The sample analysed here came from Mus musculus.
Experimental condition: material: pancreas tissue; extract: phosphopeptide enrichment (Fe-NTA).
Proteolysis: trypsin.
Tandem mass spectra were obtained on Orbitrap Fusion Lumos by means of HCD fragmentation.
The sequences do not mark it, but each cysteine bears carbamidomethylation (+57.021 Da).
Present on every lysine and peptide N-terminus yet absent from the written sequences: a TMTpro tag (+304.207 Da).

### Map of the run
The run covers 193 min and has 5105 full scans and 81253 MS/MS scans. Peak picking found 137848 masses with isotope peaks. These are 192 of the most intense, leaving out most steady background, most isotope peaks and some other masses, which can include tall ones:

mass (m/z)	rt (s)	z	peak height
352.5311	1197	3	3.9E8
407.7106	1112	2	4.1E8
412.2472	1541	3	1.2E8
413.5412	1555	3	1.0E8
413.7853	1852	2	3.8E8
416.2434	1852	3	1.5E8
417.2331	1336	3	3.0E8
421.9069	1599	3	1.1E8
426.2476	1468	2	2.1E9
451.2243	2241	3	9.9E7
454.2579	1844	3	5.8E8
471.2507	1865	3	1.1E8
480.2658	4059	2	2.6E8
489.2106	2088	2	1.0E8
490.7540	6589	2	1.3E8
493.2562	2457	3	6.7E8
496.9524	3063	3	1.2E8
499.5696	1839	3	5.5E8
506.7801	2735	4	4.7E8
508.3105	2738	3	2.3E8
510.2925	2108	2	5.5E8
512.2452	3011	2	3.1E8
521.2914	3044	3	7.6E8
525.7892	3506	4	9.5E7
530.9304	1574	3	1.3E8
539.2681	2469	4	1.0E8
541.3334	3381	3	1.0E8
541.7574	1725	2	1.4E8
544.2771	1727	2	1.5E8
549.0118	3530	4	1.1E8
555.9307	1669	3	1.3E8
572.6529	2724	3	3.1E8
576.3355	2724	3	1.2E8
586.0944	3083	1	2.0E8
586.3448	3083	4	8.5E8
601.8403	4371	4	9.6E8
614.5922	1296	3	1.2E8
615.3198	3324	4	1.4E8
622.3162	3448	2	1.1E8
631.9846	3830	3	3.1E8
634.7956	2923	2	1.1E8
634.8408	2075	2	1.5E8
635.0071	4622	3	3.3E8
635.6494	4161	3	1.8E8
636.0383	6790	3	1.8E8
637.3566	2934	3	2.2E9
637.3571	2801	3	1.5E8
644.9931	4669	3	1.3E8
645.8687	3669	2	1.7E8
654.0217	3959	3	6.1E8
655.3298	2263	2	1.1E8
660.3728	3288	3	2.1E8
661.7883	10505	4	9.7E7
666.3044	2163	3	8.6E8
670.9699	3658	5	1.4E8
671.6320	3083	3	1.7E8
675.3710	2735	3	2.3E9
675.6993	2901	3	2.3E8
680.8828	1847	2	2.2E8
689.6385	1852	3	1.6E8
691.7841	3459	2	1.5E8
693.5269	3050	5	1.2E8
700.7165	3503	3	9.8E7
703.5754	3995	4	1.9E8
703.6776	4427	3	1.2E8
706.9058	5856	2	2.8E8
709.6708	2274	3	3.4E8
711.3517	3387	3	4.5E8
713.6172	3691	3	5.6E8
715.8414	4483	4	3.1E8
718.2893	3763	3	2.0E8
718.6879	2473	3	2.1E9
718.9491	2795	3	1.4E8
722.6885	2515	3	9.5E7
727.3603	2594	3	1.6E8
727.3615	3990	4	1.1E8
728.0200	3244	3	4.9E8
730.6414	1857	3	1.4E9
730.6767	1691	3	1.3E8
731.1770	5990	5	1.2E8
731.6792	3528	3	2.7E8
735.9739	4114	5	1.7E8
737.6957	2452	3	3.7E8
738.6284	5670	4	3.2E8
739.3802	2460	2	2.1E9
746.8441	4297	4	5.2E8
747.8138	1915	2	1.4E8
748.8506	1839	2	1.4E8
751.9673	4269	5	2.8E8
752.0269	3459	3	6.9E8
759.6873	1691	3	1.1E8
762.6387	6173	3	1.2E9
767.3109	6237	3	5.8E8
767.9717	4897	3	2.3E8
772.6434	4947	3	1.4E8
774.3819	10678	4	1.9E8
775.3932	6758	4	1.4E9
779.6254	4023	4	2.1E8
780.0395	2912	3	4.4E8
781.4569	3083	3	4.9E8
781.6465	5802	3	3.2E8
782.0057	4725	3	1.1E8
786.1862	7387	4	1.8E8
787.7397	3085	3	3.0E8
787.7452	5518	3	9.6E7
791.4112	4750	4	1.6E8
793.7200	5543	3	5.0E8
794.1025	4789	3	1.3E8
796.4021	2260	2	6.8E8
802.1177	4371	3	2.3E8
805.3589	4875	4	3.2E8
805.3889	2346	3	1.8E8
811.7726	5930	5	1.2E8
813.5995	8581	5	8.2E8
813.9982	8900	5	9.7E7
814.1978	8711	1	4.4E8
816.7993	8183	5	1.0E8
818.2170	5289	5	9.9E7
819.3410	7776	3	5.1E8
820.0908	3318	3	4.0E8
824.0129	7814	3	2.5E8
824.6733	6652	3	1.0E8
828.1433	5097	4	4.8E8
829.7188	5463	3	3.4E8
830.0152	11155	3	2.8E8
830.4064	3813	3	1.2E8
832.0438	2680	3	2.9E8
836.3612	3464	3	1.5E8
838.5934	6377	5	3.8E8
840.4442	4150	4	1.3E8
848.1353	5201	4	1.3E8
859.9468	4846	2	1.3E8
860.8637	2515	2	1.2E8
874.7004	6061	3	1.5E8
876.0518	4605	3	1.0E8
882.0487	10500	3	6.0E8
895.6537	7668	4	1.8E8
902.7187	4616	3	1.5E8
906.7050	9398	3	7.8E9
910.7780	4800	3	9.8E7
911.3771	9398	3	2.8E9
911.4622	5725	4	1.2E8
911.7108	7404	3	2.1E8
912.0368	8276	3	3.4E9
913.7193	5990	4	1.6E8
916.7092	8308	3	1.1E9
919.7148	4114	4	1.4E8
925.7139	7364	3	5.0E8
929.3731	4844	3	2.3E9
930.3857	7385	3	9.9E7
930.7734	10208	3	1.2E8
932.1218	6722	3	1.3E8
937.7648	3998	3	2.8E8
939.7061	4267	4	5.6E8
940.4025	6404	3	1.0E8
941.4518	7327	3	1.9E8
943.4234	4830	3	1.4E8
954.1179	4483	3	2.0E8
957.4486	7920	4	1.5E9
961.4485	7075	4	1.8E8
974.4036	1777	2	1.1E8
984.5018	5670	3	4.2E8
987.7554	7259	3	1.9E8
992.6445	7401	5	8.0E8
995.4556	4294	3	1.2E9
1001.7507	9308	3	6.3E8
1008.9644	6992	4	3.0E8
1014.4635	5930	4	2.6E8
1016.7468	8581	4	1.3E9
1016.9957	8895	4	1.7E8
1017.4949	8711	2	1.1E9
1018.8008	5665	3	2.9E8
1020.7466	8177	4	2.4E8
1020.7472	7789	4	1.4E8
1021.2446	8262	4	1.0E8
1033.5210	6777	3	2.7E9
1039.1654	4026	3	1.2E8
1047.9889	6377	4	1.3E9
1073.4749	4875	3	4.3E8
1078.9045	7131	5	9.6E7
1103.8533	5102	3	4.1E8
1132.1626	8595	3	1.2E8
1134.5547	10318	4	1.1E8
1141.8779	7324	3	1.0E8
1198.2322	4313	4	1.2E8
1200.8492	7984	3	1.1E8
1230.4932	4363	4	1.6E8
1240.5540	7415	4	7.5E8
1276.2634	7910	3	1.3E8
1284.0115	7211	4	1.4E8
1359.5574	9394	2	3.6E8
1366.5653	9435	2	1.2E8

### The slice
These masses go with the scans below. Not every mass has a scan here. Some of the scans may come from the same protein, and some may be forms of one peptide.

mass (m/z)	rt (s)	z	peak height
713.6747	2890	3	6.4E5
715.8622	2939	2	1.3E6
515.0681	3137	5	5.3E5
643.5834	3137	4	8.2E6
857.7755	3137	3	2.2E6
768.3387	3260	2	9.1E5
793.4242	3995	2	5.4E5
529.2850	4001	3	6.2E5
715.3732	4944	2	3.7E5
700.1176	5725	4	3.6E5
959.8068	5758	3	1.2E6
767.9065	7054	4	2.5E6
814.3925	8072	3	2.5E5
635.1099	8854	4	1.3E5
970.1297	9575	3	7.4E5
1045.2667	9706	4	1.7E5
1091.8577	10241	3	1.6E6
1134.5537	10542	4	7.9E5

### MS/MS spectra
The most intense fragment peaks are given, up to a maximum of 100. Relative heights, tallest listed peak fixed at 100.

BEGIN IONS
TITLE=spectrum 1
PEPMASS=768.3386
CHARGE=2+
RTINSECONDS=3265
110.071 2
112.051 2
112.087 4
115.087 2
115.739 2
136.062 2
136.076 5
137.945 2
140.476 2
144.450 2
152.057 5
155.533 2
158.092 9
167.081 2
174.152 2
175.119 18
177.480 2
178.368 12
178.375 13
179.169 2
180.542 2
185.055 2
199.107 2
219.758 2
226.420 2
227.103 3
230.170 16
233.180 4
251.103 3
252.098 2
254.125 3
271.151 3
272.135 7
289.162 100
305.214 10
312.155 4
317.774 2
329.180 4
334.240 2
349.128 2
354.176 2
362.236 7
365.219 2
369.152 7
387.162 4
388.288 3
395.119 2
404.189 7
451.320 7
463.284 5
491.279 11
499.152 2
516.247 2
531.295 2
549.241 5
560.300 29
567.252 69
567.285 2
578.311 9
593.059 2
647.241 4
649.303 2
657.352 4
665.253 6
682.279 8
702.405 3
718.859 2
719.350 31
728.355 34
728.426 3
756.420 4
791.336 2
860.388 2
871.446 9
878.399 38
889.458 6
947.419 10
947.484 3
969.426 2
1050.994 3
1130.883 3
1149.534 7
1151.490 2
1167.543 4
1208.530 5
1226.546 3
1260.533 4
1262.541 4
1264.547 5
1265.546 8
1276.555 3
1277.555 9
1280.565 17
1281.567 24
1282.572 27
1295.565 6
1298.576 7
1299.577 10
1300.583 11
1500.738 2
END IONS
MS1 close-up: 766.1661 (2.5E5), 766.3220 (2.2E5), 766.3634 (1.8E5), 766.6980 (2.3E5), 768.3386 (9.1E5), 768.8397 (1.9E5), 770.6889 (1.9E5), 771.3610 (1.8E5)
Interpretation: GES[Phospho]PVDYDGGR
Confidence: 99%
Ion assignments:
m/z 175.12: y1 +R
m/z 289.16: y3 +GG
m/z 404.19: y4 +D
m/z 567.25: y5 +Y
m/z 682.28: y6 +D
m/z 878.40: y8 +PV
m/z 362.24: b1 +G
m/z 491.28: b2 +E
m/z 969.43: b6
m/z 158.09: y1-17
m/z 271.15: y3-18
m/z 272.14: y3-17
m/z 387.16: y4-17
m/z 549.24: y5-18
m/z 665.25: y6-17
m/z 860.39: y8-18
m/z 947.42: y9-98
m/z 560.30: b3-98
m/z 657.35: b4-98
m/z 756.42: b5-98
m/z 871.45: b6-98
m/z 1149.53: b8-98
m/z 334.24: a1
m/z 463.28: a2
m/z 719.35: precursor-98^2+
m/z 312.16: internal-PVD
m/z 112.09: immonium R-17
m/z 136.08: immonium Y
m/z 305.21: intact tag

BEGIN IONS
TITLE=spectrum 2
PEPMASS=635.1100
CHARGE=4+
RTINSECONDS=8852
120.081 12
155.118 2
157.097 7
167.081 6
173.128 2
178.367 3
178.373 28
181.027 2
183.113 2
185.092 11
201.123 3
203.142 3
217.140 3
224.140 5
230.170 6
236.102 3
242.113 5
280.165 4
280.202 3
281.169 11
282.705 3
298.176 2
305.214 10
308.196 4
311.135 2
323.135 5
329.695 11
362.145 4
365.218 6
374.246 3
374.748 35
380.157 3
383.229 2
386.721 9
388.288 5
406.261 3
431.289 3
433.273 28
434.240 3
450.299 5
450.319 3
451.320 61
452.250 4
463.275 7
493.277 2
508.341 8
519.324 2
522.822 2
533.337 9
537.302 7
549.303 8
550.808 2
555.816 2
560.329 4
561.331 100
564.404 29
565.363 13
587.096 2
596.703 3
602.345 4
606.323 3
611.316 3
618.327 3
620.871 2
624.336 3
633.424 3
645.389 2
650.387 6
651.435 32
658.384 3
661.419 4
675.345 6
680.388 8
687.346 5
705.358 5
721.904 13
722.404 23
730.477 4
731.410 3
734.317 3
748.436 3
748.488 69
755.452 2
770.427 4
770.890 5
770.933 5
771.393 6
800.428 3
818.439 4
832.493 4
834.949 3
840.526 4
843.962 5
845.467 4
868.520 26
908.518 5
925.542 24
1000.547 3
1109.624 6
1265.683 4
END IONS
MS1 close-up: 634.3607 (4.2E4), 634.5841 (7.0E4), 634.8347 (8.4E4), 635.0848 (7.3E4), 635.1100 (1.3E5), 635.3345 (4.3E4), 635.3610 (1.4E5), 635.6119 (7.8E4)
Interpretation: QQPPLGPSSS[Phospho]LLSLPSLK
Confidence: 35%
Also possible: QQPPLGPSS[Phospho]SLLSLPSLK [30%]; QQPPLGPSSSLLS[Phospho]LPSLK [25%]
Ion assignments, taking the likeliest candidate:
m/z 451.32: y1 +K
m/z 564.40: y2 +L
m/z 282.71: y2^2+
m/z 651.44: y3 +S
m/z 748.49: y4 +P
m/z 374.75: y4^2+
m/z 431.29: y5^2+ +L
m/z 433.27: b1 +Q
m/z 561.33: b2 +Q
m/z 658.38: b3 +P
m/z 868.52: b5 +PL
m/z 925.54: b6 +G
m/z 1109.62: b8 +PS
m/z 633.42: y3-18
m/z 730.48: y4-18
m/z 908.52: b6-17
m/z 1265.68: b10-98
m/z 533.34: a2
m/z 840.53: a5
m/z 157.10: internal-PS-28
m/z 167.08: internal-PS-18
m/z 173.13: internal-LS-28
m/z 183.11: internal-LS-18
m/z 185.09: internal-PS
m/z 201.12: internal-LS
m/z 242.11: internal-GPS
m/z 280.17: internal-SLP-18
m/z 298.18: internal-SLP
m/z 308.20: internal-PPL
m/z 365.22: internal-PPLG
m/z 452.25: internal-PLGPS
m/z 549.30: internal-PPLGPS
m/z 305.21: intact tag

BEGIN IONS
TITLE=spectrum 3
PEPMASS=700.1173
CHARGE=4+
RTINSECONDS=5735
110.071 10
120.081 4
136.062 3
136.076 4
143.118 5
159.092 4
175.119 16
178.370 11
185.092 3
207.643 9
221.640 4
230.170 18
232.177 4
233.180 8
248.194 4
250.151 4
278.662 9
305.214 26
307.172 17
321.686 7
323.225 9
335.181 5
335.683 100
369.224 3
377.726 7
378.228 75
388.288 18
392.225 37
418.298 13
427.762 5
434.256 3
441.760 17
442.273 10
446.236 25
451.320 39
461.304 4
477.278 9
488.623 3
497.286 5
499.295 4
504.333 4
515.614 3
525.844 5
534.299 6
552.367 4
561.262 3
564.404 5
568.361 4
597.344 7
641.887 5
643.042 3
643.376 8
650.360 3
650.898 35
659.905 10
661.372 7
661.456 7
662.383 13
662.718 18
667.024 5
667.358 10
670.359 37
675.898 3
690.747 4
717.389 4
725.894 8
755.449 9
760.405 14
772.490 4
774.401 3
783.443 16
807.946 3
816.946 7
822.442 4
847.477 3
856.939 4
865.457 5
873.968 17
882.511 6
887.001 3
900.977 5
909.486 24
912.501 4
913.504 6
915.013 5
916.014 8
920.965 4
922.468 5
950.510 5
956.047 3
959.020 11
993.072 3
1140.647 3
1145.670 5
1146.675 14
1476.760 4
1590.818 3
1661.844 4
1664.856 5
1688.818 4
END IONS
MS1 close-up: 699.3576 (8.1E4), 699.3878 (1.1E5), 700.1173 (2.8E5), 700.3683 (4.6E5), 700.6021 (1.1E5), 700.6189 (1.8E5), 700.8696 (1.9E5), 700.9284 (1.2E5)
Interpretation: HGGGGIVANLS[Phospho]EQSLKDGVDR
Confidence: 99%
Ion assignments:
m/z 175.12: y1 +R
m/z 446.24: y4 +GVD
m/z 561.26: y5 +D
m/z 497.29: y6^2+ +K
m/z 597.34: y8^2+ +SL
m/z 661.37: y9^2+ +Q
m/z 725.89: y10^2+ +E
m/z 442.27: b1 +H
m/z 221.64: b1^2+
m/z 499.30: b2 +G
m/z 250.15: b2^2+
m/z 278.66: b3^2+ +G
m/z 307.17: b4^2+ +G
m/z 670.36: b5 +G
m/z 335.68: b5^2+
m/z 783.44: b6 +I
m/z 392.23: b6^2+
m/z 882.51: b7 +V
m/z 441.76: b7^2+
m/z 477.28: b8^2+ +A
m/z 534.30: b9^2+ +N
m/z 760.41: y11-98^2+
m/z 816.95: y12-98^2+
m/z 873.97: y13-98^2+
m/z 909.49: y14-98^2+
m/z 959.02: y15-98^2+
m/z 755.45: a6
m/z 110.07: immonium H
m/z 305.21: intact tag

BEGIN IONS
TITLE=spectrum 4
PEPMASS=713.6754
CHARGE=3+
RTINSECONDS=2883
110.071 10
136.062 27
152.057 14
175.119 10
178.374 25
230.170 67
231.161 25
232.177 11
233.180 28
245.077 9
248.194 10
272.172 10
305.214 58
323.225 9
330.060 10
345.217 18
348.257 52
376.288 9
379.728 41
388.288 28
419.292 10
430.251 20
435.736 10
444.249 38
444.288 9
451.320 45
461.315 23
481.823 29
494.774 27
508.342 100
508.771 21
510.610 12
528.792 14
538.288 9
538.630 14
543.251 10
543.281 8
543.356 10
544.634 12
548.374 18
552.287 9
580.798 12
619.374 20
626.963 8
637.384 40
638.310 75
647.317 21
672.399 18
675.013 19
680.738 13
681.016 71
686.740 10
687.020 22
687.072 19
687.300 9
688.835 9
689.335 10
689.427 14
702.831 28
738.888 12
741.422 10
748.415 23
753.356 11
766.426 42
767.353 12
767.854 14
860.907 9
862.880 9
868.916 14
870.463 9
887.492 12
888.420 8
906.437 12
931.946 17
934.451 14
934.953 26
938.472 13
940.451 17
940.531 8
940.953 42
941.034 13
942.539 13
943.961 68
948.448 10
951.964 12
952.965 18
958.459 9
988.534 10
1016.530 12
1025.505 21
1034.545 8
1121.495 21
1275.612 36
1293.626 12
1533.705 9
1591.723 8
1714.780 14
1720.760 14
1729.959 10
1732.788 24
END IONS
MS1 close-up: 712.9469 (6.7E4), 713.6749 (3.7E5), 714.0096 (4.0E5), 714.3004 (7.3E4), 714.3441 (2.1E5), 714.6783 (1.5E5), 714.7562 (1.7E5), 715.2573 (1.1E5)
Interpretation: RVES[Phospho]EESGDEEGK
Confidence: 99%
Ion assignments:
m/z 451.32: y1 +K
m/z 508.34: y2 +G
m/z 637.38: y3 +E
m/z 766.43: y4 +E
m/z 938.47: y6 +GD
m/z 1025.51: y7 +S
m/z 461.32: b1 +R
m/z 231.16: b1^2+
m/z 689.43: b3 +VE
m/z 345.22: b3^2+
m/z 687.30: b9^2+
m/z 619.37: y3-18
m/z 748.42: y4-18
m/z 543.36: b2-17
m/z 672.40: b3-17
m/z 379.73: b4-98^2+
m/z 887.49: b5-98
m/z 444.25: b5-98^2+
m/z 1016.53: b6-98
m/z 508.77: b6-98^2+
m/z 552.29: b7-98^2+
m/z 580.80: b8-98^2+
m/z 1275.61: b9-98
m/z 638.31: b9-98^2+
m/z 702.83: b10-98^2+
m/z 1533.71: b11-98
m/z 767.35: b11-98^2+
m/z 681.02: precursor-98^3+
m/z 305.21: intact tag
m/z 767.85: b11-98^2+ isotope

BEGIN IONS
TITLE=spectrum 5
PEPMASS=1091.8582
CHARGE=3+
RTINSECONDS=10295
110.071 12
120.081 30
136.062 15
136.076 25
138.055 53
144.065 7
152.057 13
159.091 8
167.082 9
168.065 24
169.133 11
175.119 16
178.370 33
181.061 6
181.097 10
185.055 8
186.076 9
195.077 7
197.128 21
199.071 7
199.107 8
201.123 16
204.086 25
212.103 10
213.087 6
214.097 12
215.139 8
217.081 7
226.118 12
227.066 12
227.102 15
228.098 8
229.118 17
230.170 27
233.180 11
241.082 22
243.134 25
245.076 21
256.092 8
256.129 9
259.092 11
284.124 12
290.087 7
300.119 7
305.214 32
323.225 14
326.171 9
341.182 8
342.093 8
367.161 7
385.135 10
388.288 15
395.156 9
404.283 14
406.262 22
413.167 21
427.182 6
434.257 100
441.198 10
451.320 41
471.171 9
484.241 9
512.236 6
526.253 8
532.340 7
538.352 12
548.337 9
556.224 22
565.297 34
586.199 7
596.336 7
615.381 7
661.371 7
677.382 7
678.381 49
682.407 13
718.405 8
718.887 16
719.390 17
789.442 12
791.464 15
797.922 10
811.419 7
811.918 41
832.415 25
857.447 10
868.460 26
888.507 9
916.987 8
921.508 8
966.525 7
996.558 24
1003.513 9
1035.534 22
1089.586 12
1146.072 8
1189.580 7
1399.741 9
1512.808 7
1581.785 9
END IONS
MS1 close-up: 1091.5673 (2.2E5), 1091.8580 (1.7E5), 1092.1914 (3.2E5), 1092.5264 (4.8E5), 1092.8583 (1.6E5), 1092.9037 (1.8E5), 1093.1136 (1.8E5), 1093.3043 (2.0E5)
Interpretation: EPWDGKDGELPVEDDIDLS[Phospho]DVEL
Confidence: 85%
Ion assignments:
m/z 434.26: b1 +E
m/z 832.42: b4 +PWD
m/z 661.37: b6^2+ +GK
m/z 718.89: b7^2+ +D
m/z 811.92: b9^2+ +GE
m/z 868.46: b10^2+ +L
m/z 916.99: b11^2+ +P
m/z 966.53: b12^2+ +V
m/z 1146.07: b15^2+ +EDD
m/z 243.13: y2-18
m/z 406.26: a1
m/z 159.09: immonium W
m/z 305.21: intact tag
m/z 719.39: b7^2+ isotope

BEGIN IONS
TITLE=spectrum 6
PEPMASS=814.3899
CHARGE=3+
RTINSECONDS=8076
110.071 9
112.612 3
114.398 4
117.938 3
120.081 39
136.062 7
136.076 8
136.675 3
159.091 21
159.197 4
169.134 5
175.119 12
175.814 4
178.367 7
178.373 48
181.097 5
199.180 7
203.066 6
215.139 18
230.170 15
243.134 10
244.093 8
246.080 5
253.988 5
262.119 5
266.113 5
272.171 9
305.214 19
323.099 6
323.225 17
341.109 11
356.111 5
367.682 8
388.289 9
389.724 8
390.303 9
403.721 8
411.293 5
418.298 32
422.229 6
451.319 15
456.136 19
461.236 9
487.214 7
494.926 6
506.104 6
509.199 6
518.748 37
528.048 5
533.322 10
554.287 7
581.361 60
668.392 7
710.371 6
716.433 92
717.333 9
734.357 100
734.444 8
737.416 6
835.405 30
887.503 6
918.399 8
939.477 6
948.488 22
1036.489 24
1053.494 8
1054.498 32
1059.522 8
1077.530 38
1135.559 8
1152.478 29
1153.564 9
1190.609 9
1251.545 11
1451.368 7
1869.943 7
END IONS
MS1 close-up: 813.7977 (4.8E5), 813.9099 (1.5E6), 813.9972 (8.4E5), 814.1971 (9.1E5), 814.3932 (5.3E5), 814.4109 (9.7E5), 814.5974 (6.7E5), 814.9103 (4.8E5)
Interpretation: LYSS[Phospho]SDDVIELTPSNFNR
Confidence: 60%
Also possible: LYSSS[Phospho]DDVIELTPSNFNR [40%]
Ion assignments, taking the likeliest candidate:
m/z 175.12: y1 +R
m/z 734.36: y6
m/z 367.68: y6^2+
m/z 948.49: y8 +LT
m/z 1077.53: y9 +E
m/z 1190.61: y10 +I
m/z 418.30: b1 +L
m/z 581.36: b2 +Y
m/z 668.39: b3 +S
m/z 1152.48: b7
m/z 1251.55: b8 +V
m/z 717.33: y6-17
m/z 1059.52: y9-18
m/z 737.42: b4-98
m/z 939.48: b6-98
m/z 1054.50: b7-98
m/z 1153.56: b8-98
m/z 390.30: a1
m/z 203.07: internal-SD
m/z 215.14: internal-LT
m/z 243.13: internal-IE
m/z 262.12: internal-NF
m/z 120.08: immonium F
m/z 136.08: immonium Y
m/z 305.21: intact tag

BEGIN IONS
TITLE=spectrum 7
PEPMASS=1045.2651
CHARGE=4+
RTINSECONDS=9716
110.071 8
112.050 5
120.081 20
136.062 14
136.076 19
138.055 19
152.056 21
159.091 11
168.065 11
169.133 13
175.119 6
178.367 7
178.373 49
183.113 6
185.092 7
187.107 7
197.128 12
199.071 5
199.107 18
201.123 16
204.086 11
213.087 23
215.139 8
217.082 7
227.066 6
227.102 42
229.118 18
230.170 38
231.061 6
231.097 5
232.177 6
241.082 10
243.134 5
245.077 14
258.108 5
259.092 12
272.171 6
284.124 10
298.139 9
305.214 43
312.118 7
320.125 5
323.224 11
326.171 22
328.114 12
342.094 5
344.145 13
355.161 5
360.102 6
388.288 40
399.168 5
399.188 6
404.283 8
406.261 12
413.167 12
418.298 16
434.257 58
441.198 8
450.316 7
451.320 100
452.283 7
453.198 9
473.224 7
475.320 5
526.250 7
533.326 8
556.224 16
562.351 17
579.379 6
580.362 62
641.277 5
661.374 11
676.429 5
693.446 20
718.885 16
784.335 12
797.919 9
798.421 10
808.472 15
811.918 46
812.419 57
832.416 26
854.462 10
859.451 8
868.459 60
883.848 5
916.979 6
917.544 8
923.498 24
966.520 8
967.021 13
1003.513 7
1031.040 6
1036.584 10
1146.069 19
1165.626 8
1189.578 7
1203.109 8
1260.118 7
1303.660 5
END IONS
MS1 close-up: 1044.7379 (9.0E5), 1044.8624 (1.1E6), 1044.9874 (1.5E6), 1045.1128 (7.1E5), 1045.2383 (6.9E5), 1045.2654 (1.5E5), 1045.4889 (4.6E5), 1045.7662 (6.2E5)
Compared with scan 5, this peptide measures about 904.48 Da heavier. The peaks in common include scan 5's b4, b6^2+, b7^2+, b9^2+, b10^2+, b11^2+, b12^2+ and b15^2+.
Interpretation: EPWDGKDGELPVEDDIDLS[Phospho]DVELDDLEK
Confidence: 99%
Ion assignments:
m/z 451.32: y1 +K
m/z 580.36: y2 +E
m/z 693.45: y3 +L
m/z 808.47: y4 +D
m/z 923.50: y5 +D
m/z 1036.58: y6 +L
m/z 1165.63: y7 +E
m/z 434.26: b1 +E
m/z 832.42: b4 +PWD
m/z 661.37: b6^2+ +GK
m/z 718.89: b7^2+ +D
m/z 811.92: b9^2+ +GE
m/z 868.46: b10^2+ +L
m/z 916.98: b11^2+ +P
m/z 966.52: b12^2+ +V
m/z 1031.04: b13^2+ +E
m/z 1146.07: b15^2+ +DD
m/z 1260.12: b17^2+ +ID
m/z 562.35: y2-18
m/z 859.45: b10-18^2+
m/z 406.26: a1
m/z 326.17: internal-PVE
m/z 342.09: internal-EDD-18
m/z 344.15: internal-VED
m/z 360.10: internal-EDD
m/z 399.17: internal-PWD
m/z 441.20: internal-PVED
m/z 556.22: internal-PVEDD
m/z 1003.51: internal-PWDGKD
m/z 159.09: immonium W
m/z 305.21: intact tag
m/z 812.42: b9^2+ isotope
m/z 967.02: b12^2+ isotope

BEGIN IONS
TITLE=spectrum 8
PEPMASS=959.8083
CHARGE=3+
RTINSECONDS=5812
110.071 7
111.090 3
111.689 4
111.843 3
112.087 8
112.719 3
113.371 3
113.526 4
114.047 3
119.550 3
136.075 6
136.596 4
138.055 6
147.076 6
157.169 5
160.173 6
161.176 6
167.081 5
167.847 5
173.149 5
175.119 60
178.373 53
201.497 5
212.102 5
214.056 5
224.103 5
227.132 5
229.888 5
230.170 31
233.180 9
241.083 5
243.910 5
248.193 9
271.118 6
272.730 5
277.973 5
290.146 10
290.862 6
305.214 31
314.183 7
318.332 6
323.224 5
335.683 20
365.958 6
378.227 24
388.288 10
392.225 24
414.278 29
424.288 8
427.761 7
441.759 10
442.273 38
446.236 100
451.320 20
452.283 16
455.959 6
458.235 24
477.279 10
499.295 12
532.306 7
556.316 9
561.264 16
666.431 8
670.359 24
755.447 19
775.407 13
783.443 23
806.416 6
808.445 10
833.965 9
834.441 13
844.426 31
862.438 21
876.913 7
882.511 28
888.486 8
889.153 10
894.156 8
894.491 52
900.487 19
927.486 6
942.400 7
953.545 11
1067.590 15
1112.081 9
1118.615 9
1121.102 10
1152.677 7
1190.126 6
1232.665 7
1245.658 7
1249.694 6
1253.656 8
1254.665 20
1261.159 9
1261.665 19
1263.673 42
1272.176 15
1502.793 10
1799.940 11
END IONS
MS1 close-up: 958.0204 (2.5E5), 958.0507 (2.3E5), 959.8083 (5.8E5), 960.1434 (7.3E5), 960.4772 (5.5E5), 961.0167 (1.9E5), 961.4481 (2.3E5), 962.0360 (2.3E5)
Relative to scan 3, this peptide measures about 79.96 Da heavier. Recurring here: that scan's b6, b6^2+, b7, b7^2+, b8^2+, y1, y4 and y5.
Interpretation: HGGGGIVANLS[Phospho]EQS[Phospho]LKDGVDR
Confidence: 99%
Ion assignments:
m/z 175.12: y1 +R
m/z 290.15: y2 +D
m/z 446.24: y4 +GV
m/z 561.26: y5 +D
m/z 442.27: b1 +H
m/z 499.30: b2 +G
m/z 556.32: b3 +G
m/z 670.36: b5 +GG
m/z 335.68: b5^2+
m/z 783.44: b6 +I
m/z 392.23: b6^2+
m/z 882.51: b7 +V
m/z 441.76: b7^2+
m/z 953.55: b8 +A
m/z 477.28: b8^2+
m/z 1067.59: b9 +N
m/z 1249.69: b11-98
m/z 1245.66: b19-98^2+
m/z 414.28: a1
m/z 755.45: a6
m/z 110.07: immonium H
m/z 112.09: immonium R-17
m/z 305.21: intact tag

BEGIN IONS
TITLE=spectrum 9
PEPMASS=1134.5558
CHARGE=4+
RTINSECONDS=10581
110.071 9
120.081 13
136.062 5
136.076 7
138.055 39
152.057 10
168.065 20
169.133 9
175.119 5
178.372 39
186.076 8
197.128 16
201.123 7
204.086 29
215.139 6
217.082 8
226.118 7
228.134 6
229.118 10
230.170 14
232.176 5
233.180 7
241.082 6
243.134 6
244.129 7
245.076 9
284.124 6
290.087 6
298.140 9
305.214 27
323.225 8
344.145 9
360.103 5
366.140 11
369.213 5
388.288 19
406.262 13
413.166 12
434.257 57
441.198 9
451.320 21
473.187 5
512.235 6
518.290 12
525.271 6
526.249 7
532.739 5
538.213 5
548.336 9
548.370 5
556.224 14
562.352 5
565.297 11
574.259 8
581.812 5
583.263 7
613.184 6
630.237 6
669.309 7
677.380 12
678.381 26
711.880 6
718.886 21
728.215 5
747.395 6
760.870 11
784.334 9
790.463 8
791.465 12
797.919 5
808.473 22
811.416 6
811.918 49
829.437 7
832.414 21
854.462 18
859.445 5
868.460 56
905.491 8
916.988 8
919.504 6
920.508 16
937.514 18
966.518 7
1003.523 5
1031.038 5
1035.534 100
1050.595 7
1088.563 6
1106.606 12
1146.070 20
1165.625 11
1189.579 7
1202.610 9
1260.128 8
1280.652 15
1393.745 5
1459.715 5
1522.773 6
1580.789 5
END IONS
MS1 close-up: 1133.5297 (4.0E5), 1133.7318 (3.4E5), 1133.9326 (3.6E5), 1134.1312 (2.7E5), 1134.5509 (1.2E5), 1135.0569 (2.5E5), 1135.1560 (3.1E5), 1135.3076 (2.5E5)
Relative to scan 7, the neutral mass is about 357.16 Da heavier. The peaks in common include scan 7's b7^2+, b9^2+, b10^2+, b11^2+, b12^2+, b13^2+, b15^2+ and b17^2+. Moved by the same mass: that scan's y1 to 808.47 (y4 here), y2 to 937.51 (y5 here), y3 to 1050.60 (y6 here), y4 to 1165.63 (y7 here), y5 to 1280.65 (y8 here).
Interpretation: EPWDGKDGELPVEDDIDLS[Phospho]DVELDDLEKDEL
Confidence: 99%
Ion assignments:
m/z 808.47: y4
m/z 937.51: y5 +E
m/z 1050.60: y6 +L
m/z 1165.63: y7 +D
m/z 1280.65: y8 +D
m/z 1393.75: y9 +L
m/z 1522.77: y10 +E
m/z 434.26: b1 +E
m/z 832.41: b4 +PWD
m/z 718.89: b7^2+ +GKD
m/z 747.40: b8^2+ +G
m/z 811.92: b9^2+ +E
m/z 868.46: b10^2+ +L
m/z 916.99: b11^2+ +P
m/z 966.52: b12^2+ +V
m/z 1031.04: b13^2+ +E
m/z 1088.56: b14^2+ +D
m/z 1146.07: b15^2+ +D
m/z 1202.61: b16^2+ +I
m/z 1260.13: b17^2+ +D
m/z 243.13: y2-18
m/z 790.46: y4-18
m/z 919.50: y5-18
m/z 406.26: a1
m/z 344.15: internal-VED
m/z 360.10: internal-EDD
m/z 441.20: internal-PVED
m/z 473.19: internal-EDDI
m/z 556.22: internal-PVEDD
m/z 669.31: internal-PVEDDI
m/z 677.38: internal-EKD
m/z 305.21: intact tag

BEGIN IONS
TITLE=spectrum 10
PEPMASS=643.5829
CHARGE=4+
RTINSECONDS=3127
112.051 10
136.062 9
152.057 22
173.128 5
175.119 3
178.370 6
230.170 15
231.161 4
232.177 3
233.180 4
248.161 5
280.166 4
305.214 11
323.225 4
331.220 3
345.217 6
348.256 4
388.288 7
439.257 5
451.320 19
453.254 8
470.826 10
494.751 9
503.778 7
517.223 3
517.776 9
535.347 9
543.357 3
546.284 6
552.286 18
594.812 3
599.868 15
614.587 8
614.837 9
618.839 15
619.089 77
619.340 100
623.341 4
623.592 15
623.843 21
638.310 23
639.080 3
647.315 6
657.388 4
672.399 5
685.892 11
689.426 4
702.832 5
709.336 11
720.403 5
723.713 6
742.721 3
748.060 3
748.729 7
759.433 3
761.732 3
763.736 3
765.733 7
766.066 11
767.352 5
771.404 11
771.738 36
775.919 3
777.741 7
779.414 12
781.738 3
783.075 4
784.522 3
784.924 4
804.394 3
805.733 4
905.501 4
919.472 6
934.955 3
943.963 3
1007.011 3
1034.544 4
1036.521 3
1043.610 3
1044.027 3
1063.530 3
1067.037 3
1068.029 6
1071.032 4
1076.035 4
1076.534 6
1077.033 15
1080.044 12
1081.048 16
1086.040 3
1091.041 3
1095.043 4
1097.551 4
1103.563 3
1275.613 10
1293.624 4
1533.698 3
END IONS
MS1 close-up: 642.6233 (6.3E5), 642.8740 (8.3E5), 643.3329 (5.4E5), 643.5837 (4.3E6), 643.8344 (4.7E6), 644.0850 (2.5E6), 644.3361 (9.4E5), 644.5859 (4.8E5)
Compared with scan 4, the neutral mass is about 432.30 Da heavier. Shared peaks include scan 4's b1^2+, b3, b3^2+ and y1.
Interpretation: RVESEES[Phospho]GDEEGKK
Confidence: 99%
Ion assignments:
m/z 451.32: y1 +K
m/z 470.83: y3^2+ +GK
m/z 535.35: y4^2+ +E
m/z 599.87: y5^2+ +E
m/z 685.89: y7^2+ +GD
m/z 231.16: b1^2+ +R
m/z 689.43: b3 +VE
m/z 345.22: b3^2+
m/z 905.50: b5 +SE
m/z 453.25: b5^2+
m/z 1034.54: b6 +E
m/z 517.78: b6^2+
m/z 720.40: y8-98^2+
m/z 784.92: y9-98^2+
m/z 1007.01: y13-98^2+
m/z 543.36: b2-17
m/z 672.40: b3-17
m/z 759.43: b4-17
m/z 1103.56: b7-98
m/z 552.29: b7-98^2+
m/z 1275.61: b9-98
m/z 638.31: b9-98^2+
m/z 702.83: b10-98^2+
m/z 1533.70: b11-98
m/z 767.35: b11-98^2+
m/z 619.09: precursor-98^4+
m/z 639.08: precursor-18^4+
m/z 305.21: intact tag
m/z 619.34: precursor-98^4+ isotope

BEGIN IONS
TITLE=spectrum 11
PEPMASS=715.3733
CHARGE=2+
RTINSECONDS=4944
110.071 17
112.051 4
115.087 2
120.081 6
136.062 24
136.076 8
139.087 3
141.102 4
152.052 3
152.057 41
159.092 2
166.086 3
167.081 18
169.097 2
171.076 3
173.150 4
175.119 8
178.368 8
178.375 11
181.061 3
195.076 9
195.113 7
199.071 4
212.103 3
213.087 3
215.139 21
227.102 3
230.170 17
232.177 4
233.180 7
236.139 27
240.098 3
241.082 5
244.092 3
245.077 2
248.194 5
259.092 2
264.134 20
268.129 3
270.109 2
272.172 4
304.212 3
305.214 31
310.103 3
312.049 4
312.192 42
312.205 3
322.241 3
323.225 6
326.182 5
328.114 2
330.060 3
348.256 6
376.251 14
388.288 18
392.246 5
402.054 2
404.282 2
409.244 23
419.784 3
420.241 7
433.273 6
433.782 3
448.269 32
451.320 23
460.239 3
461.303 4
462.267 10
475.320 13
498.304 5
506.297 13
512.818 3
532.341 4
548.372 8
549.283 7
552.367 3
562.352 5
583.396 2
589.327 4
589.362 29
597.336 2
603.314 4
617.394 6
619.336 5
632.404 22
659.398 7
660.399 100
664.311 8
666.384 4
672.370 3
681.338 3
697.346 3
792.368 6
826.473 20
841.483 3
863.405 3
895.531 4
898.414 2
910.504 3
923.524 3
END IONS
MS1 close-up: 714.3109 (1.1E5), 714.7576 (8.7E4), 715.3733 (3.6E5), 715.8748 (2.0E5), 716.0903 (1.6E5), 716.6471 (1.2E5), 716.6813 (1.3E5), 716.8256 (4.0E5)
Interpretation: AVGGAPS[Phospho]PPPPV
Confidence: 99%
Ion assignments:
m/z 215.14: y2 +PV
m/z 312.19: y3 +P
m/z 409.24: y4 +P
m/z 506.30: y5 +P
m/z 898.41: y9
m/z 376.25: b1 +A
m/z 475.32: b2 +V
m/z 532.34: b3 +G
m/z 589.36: b4 +G
m/z 660.40: b5 +A
m/z 672.37: y7-98
m/z 826.47: b7-98
m/z 923.52: b8-98
m/z 348.26: a1
m/z 632.40: a5
m/z 666.38: precursor-98^2+
m/z 305.21: intact tag

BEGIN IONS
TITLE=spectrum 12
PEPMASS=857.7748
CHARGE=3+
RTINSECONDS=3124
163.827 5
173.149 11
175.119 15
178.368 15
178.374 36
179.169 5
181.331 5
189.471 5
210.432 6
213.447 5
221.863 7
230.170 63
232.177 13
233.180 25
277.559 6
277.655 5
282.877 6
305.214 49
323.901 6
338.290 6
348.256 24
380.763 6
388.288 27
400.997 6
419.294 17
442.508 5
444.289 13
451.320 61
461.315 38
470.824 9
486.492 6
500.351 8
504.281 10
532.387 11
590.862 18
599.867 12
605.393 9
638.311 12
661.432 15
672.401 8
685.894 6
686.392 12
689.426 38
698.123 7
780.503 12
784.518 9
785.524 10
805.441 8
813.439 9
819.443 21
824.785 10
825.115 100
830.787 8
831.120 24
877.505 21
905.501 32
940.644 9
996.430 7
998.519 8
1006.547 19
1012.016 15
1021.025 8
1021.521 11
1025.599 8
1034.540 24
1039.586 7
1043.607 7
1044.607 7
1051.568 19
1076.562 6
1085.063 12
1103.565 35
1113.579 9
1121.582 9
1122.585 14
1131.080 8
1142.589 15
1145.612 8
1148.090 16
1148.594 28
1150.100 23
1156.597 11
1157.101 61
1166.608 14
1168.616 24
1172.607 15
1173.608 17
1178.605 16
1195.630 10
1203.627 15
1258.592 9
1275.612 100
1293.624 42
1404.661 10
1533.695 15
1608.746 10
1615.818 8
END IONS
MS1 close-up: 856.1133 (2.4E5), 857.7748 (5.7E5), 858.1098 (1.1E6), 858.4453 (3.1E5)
Same neutral mass as scan 10, in a different charge state and at about the same time. The peaks in common include that scan's b3, b5, b6, y1, y3^2+, y5^2+ and y7^2+.
Interpretation: RVESEES[Phospho]GDEEGKK
Confidence: 99%
Ion assignments:
m/z 451.32: y1 +K
m/z 940.64: y3 +GK
m/z 470.82: y3^2+
m/z 599.87: y5^2+ +EE
m/z 685.89: y7^2+ +GD
m/z 461.32: b1 +R
m/z 689.43: b3 +VE
m/z 905.50: b5 +SE
m/z 1034.54: b6 +E
m/z 590.86: y5-18^2+
m/z 672.40: b3-17
m/z 1103.57: b7-98
m/z 1275.61: b9-98
m/z 638.31: b9-98^2+
m/z 1404.66: b10-98
m/z 1533.70: b11-98
m/z 1012.02: b13-98^2+
m/z 532.39: a2
m/z 661.43: a3
m/z 877.51: a5
m/z 1006.55: a6
m/z 825.12: precursor-98^3+
m/z 305.21: intact tag

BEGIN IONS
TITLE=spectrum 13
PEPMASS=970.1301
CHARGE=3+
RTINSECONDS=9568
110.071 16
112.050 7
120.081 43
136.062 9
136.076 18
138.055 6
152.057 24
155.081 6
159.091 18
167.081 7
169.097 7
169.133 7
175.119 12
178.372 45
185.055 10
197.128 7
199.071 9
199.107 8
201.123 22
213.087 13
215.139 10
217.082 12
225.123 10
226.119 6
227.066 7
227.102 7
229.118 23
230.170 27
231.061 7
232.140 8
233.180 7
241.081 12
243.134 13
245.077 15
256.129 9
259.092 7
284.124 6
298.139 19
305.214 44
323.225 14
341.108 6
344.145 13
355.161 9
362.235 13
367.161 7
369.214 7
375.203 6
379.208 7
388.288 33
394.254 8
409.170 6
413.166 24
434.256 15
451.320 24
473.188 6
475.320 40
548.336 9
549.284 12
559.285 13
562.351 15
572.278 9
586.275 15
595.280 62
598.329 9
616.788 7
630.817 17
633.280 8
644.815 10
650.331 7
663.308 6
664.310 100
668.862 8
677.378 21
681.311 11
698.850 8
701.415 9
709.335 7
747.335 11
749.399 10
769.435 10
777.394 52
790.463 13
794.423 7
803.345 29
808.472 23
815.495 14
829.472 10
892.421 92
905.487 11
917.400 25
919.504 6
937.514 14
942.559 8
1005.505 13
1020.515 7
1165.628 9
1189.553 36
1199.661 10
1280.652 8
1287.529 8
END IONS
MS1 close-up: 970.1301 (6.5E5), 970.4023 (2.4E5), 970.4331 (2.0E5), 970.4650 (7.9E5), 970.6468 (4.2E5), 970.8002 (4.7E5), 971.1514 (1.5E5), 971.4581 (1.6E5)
Compared with scan 9, this peptide measures about 1626.83 Da lighter. Recurring here: that scan's b1, y4, y5, y7 and y8.
Interpretation: EDDIDLS[Phospho]DVELDDLEKDEL
Confidence: 99%
Ion assignments:
m/z 808.47: y4
m/z 937.51: y5 +E
m/z 1165.63: y7 +DL
m/z 1280.65: y8 +D
m/z 434.26: b1 +E
m/z 549.28: b2 +D
m/z 664.31: b3 +D
m/z 777.39: b4 +I
m/z 892.42: b5 +D
m/z 1005.51: b6 +L
m/z 1287.53: b8 +S[Phospho]D
m/z 243.13: y2-18
m/z 790.46: y4-18
m/z 919.50: y5-18
m/z 1189.55: b8-98
m/z 749.40: a4
m/z 344.15: internal-DDI
m/z 473.19: internal-ELDD
m/z 677.38: internal-EKD
m/z 305.21: intact tag

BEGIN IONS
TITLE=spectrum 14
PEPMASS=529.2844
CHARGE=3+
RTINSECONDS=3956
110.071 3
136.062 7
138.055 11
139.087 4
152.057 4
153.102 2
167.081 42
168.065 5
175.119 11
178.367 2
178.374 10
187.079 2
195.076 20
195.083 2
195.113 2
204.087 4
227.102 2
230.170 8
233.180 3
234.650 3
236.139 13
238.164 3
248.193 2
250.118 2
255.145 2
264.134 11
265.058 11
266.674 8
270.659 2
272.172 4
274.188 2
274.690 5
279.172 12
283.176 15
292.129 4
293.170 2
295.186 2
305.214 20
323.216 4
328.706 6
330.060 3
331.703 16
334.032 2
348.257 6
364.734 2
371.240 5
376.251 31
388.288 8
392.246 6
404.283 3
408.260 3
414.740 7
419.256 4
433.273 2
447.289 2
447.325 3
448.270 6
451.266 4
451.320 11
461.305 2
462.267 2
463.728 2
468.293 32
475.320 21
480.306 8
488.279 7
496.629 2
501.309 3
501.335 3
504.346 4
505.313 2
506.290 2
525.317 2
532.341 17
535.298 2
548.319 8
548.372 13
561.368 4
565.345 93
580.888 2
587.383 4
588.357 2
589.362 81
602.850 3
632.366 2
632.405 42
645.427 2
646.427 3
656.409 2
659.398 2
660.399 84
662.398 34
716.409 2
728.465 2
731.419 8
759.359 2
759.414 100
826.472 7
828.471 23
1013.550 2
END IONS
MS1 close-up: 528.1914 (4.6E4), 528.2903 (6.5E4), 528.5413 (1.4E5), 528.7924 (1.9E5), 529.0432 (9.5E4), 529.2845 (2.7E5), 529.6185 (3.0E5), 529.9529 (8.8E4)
Compared with scan 11, this peptide measures about 156.10 Da heavier. Shared peaks include scan 11's b1, b2, b3, b4 and b5. Moved by the same mass: that scan's y2 to 371.24 (y3 here), y3 to 468.29 (y4 here), y4 to 565.35 (y5 here), y5 to 662.40 (y6 here).
Interpretation: AVGGAPS[Phospho]PPPPVR
Confidence: 99%
Ion assignments:
m/z 175.12: y1 +R
m/z 274.19: y2 +V
m/z 371.24: y3 +P
m/z 468.29: y4 +P
m/z 234.65: y4^2+
m/z 565.35: y5 +P
m/z 283.18: y5^2+
m/z 662.40: y6 +P
m/z 331.70: y6^2+
m/z 463.73: y8^2+ +PS[Phospho]
m/z 376.25: b1 +A
m/z 475.32: b2 +V
m/z 532.34: b3 +G
m/z 589.36: b4 +G
m/z 660.40: b5 +A
m/z 451.27: y4-17
m/z 548.32: y5-17
m/z 731.42: y7-98
m/z 828.47: y8-98
m/z 414.74: y8-98^2+
m/z 1013.55: y11-98
m/z 826.47: b7-98
m/z 348.26: a1
m/z 447.33: a2
m/z 504.35: a3
m/z 561.37: a4
m/z 632.41: a5
m/z 496.63: precursor-98^3+
m/z 195.11: internal-PP
m/z 265.06: internal-PS[Phospho]
m/z 305.21: intact tag

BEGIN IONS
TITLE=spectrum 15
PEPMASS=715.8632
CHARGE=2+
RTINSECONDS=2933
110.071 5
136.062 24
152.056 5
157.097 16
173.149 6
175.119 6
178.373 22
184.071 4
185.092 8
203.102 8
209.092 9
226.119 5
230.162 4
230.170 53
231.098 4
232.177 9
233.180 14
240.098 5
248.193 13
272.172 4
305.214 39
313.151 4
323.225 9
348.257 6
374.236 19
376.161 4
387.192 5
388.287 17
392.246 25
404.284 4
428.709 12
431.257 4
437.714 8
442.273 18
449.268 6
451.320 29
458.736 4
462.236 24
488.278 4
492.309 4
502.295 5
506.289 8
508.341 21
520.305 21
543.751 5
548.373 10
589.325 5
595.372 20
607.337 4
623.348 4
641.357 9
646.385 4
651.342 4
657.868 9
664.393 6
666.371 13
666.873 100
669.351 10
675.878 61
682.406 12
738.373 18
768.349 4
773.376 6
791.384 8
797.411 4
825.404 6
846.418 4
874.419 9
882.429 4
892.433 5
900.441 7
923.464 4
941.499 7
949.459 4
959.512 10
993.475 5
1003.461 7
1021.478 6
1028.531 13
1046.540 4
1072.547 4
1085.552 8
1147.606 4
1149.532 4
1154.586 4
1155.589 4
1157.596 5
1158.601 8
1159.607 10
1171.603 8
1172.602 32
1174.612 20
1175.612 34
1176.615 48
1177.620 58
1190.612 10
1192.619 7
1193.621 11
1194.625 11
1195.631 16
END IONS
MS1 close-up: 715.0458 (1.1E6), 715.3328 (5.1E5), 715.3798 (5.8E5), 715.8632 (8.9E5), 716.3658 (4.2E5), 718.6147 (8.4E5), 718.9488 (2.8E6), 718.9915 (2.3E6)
Interpretation: SGGYS[Phospho]SGK
Confidence: 95%
Ion assignments:
m/z 451.32: y1 +K
m/z 508.34: y2 +G
m/z 595.37: y3 +S
m/z 392.25: b1 +S
m/z 449.27: b2 +G
m/z 506.29: b3 +G
m/z 669.35: b4 +Y
m/z 664.39: y4-98
m/z 941.50: y7-98
m/z 431.26: b2-18
m/z 488.28: b3-18
m/z 651.34: b4-18
m/z 738.37: b5-98
m/z 825.40: b6-98
m/z 882.43: b7-98
m/z 641.36: a4
m/z 666.87: precursor-98^2+
m/z 305.21: intact tag

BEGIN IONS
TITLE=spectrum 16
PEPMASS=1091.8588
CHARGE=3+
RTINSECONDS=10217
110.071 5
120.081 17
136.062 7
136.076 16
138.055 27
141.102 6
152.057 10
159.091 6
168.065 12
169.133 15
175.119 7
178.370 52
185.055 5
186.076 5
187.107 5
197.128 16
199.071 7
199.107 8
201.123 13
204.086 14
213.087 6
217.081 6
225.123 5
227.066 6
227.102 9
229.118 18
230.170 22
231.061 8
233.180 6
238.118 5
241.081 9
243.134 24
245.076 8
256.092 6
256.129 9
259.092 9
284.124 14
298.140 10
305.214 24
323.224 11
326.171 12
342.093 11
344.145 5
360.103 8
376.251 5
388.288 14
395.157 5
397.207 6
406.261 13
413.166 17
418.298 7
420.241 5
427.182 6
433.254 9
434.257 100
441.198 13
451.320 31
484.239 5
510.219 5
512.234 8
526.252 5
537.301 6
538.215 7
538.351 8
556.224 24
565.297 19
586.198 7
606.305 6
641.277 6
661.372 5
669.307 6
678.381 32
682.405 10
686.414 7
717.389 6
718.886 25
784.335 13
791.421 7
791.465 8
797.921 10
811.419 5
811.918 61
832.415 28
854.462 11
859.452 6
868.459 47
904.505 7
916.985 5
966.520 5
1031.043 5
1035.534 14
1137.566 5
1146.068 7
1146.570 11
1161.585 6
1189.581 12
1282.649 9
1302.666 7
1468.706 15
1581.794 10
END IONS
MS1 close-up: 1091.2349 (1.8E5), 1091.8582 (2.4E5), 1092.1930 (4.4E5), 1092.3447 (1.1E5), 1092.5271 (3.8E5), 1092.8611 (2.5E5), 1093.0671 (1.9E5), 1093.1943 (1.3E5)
Same precursor as scan 5. The peaks in common include scan 5's b4, b6^2+, b7^2+, b9^2+, b10^2+, b11^2+, b12^2+ and b15^2+.
Interpretation: EPWDGKDGELPVEDDIDLS[Phospho]DVEL
Confidence: 99%
Ion assignments:
m/z 434.26: b1 +E
m/z 717.39: b3 +PW
m/z 832.42: b4 +D
m/z 661.37: b6^2+ +GK
m/z 718.89: b7^2+ +D
m/z 811.92: b9^2+ +GE
m/z 868.46: b10^2+ +L
m/z 916.99: b11^2+ +P
m/z 966.52: b12^2+ +V
m/z 1031.04: b13^2+ +E
m/z 1146.07: b15^2+ +DD
m/z 243.13: y2-18
m/z 859.45: b10-18^2+
m/z 406.26: a1
m/z 326.17: internal-PVE
m/z 342.09: internal-EDD-18
m/z 344.15: internal-VED
m/z 360.10: internal-EDD
m/z 397.21: internal-GELP
m/z 441.20: internal-PVED
m/z 556.22: internal-PVEDD
m/z 669.31: internal-PVEDDI
m/z 159.09: immonium W
m/z 305.21: intact tag
m/z 1146.57: b15^2+ isotope

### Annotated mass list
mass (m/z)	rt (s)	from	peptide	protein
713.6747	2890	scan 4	RVES[Phospho]EESGDEEGK	Ppp1r7
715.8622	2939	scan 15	SGGYS[Phospho]SGK	Pdia6
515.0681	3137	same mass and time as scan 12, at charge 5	RVESEES[Phospho]GDEEGKK	Ppp1r7
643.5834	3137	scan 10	RVESEES[Phospho]GDEEGKK	Ppp1r7
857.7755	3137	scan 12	RVESEES[Phospho]GDEEGKK	Ppp1r7
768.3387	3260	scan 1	GES[Phospho]PVDYDGGR	Pdia6
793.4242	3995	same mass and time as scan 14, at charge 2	AVGGAPS[Phospho]PPPPVR	Tbc1d10b
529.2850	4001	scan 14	AVGGAPS[Phospho]PPPPVR	Tbc1d10b
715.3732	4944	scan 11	AVGGAPS[Phospho]PPPPV	Tbc1d10b
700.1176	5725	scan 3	HGGGGIVANLS[Phospho]EQSLKDGVDR	Ppp1r7
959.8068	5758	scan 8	HGGGGIVANLS[Phospho]EQS[Phospho]LKDGVDR	Ppp1r7
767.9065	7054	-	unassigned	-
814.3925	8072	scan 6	LYSS[Phospho]SDDVIELTPSNFNR (site uncertain)	Pdia6
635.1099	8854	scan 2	QQPPLGPSSS[Phospho]LLSLPSLK (site uncertain)	Tbc1d10b
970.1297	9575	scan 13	EDDIDLS[Phospho]DVELDDLEKDEL	Pdia6
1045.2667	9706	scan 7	EPWDGKDGELPVEDDIDLS[Phospho]DVELDDLEK	Pdia6
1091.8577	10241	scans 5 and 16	EPWDGKDGELPVEDDIDLS[Phospho]DVEL	Pdia6
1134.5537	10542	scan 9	EPWDGKDGELPVEDDIDLS[Phospho]DVELDDLEKDEL	Pdia6

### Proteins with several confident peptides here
- Scans 1, 5, 6, 7, 9, 13, 15 and 16: 7 peptides of Protein disulfide-isomerase A6 (Pdia6, Q922R8). These scans cover residues 20-37, 143-150, 246-256 and 410-440 of its 440 residues.
- Scans 2, 11 and 14: 3 peptides of TBC1 domain family member 10B (Tbc1d10b, Q8BHL3). These scans cover residues 635-652 and 658-670 of its 798 residues.
- Scans 3, 4, 8, 10 and 12: 3 peptides of Protein phosphatase 1 regulatory subunit 7 (Ppp1r7, Q3UM45). These scans cover residues 21-55 of its 361 residues.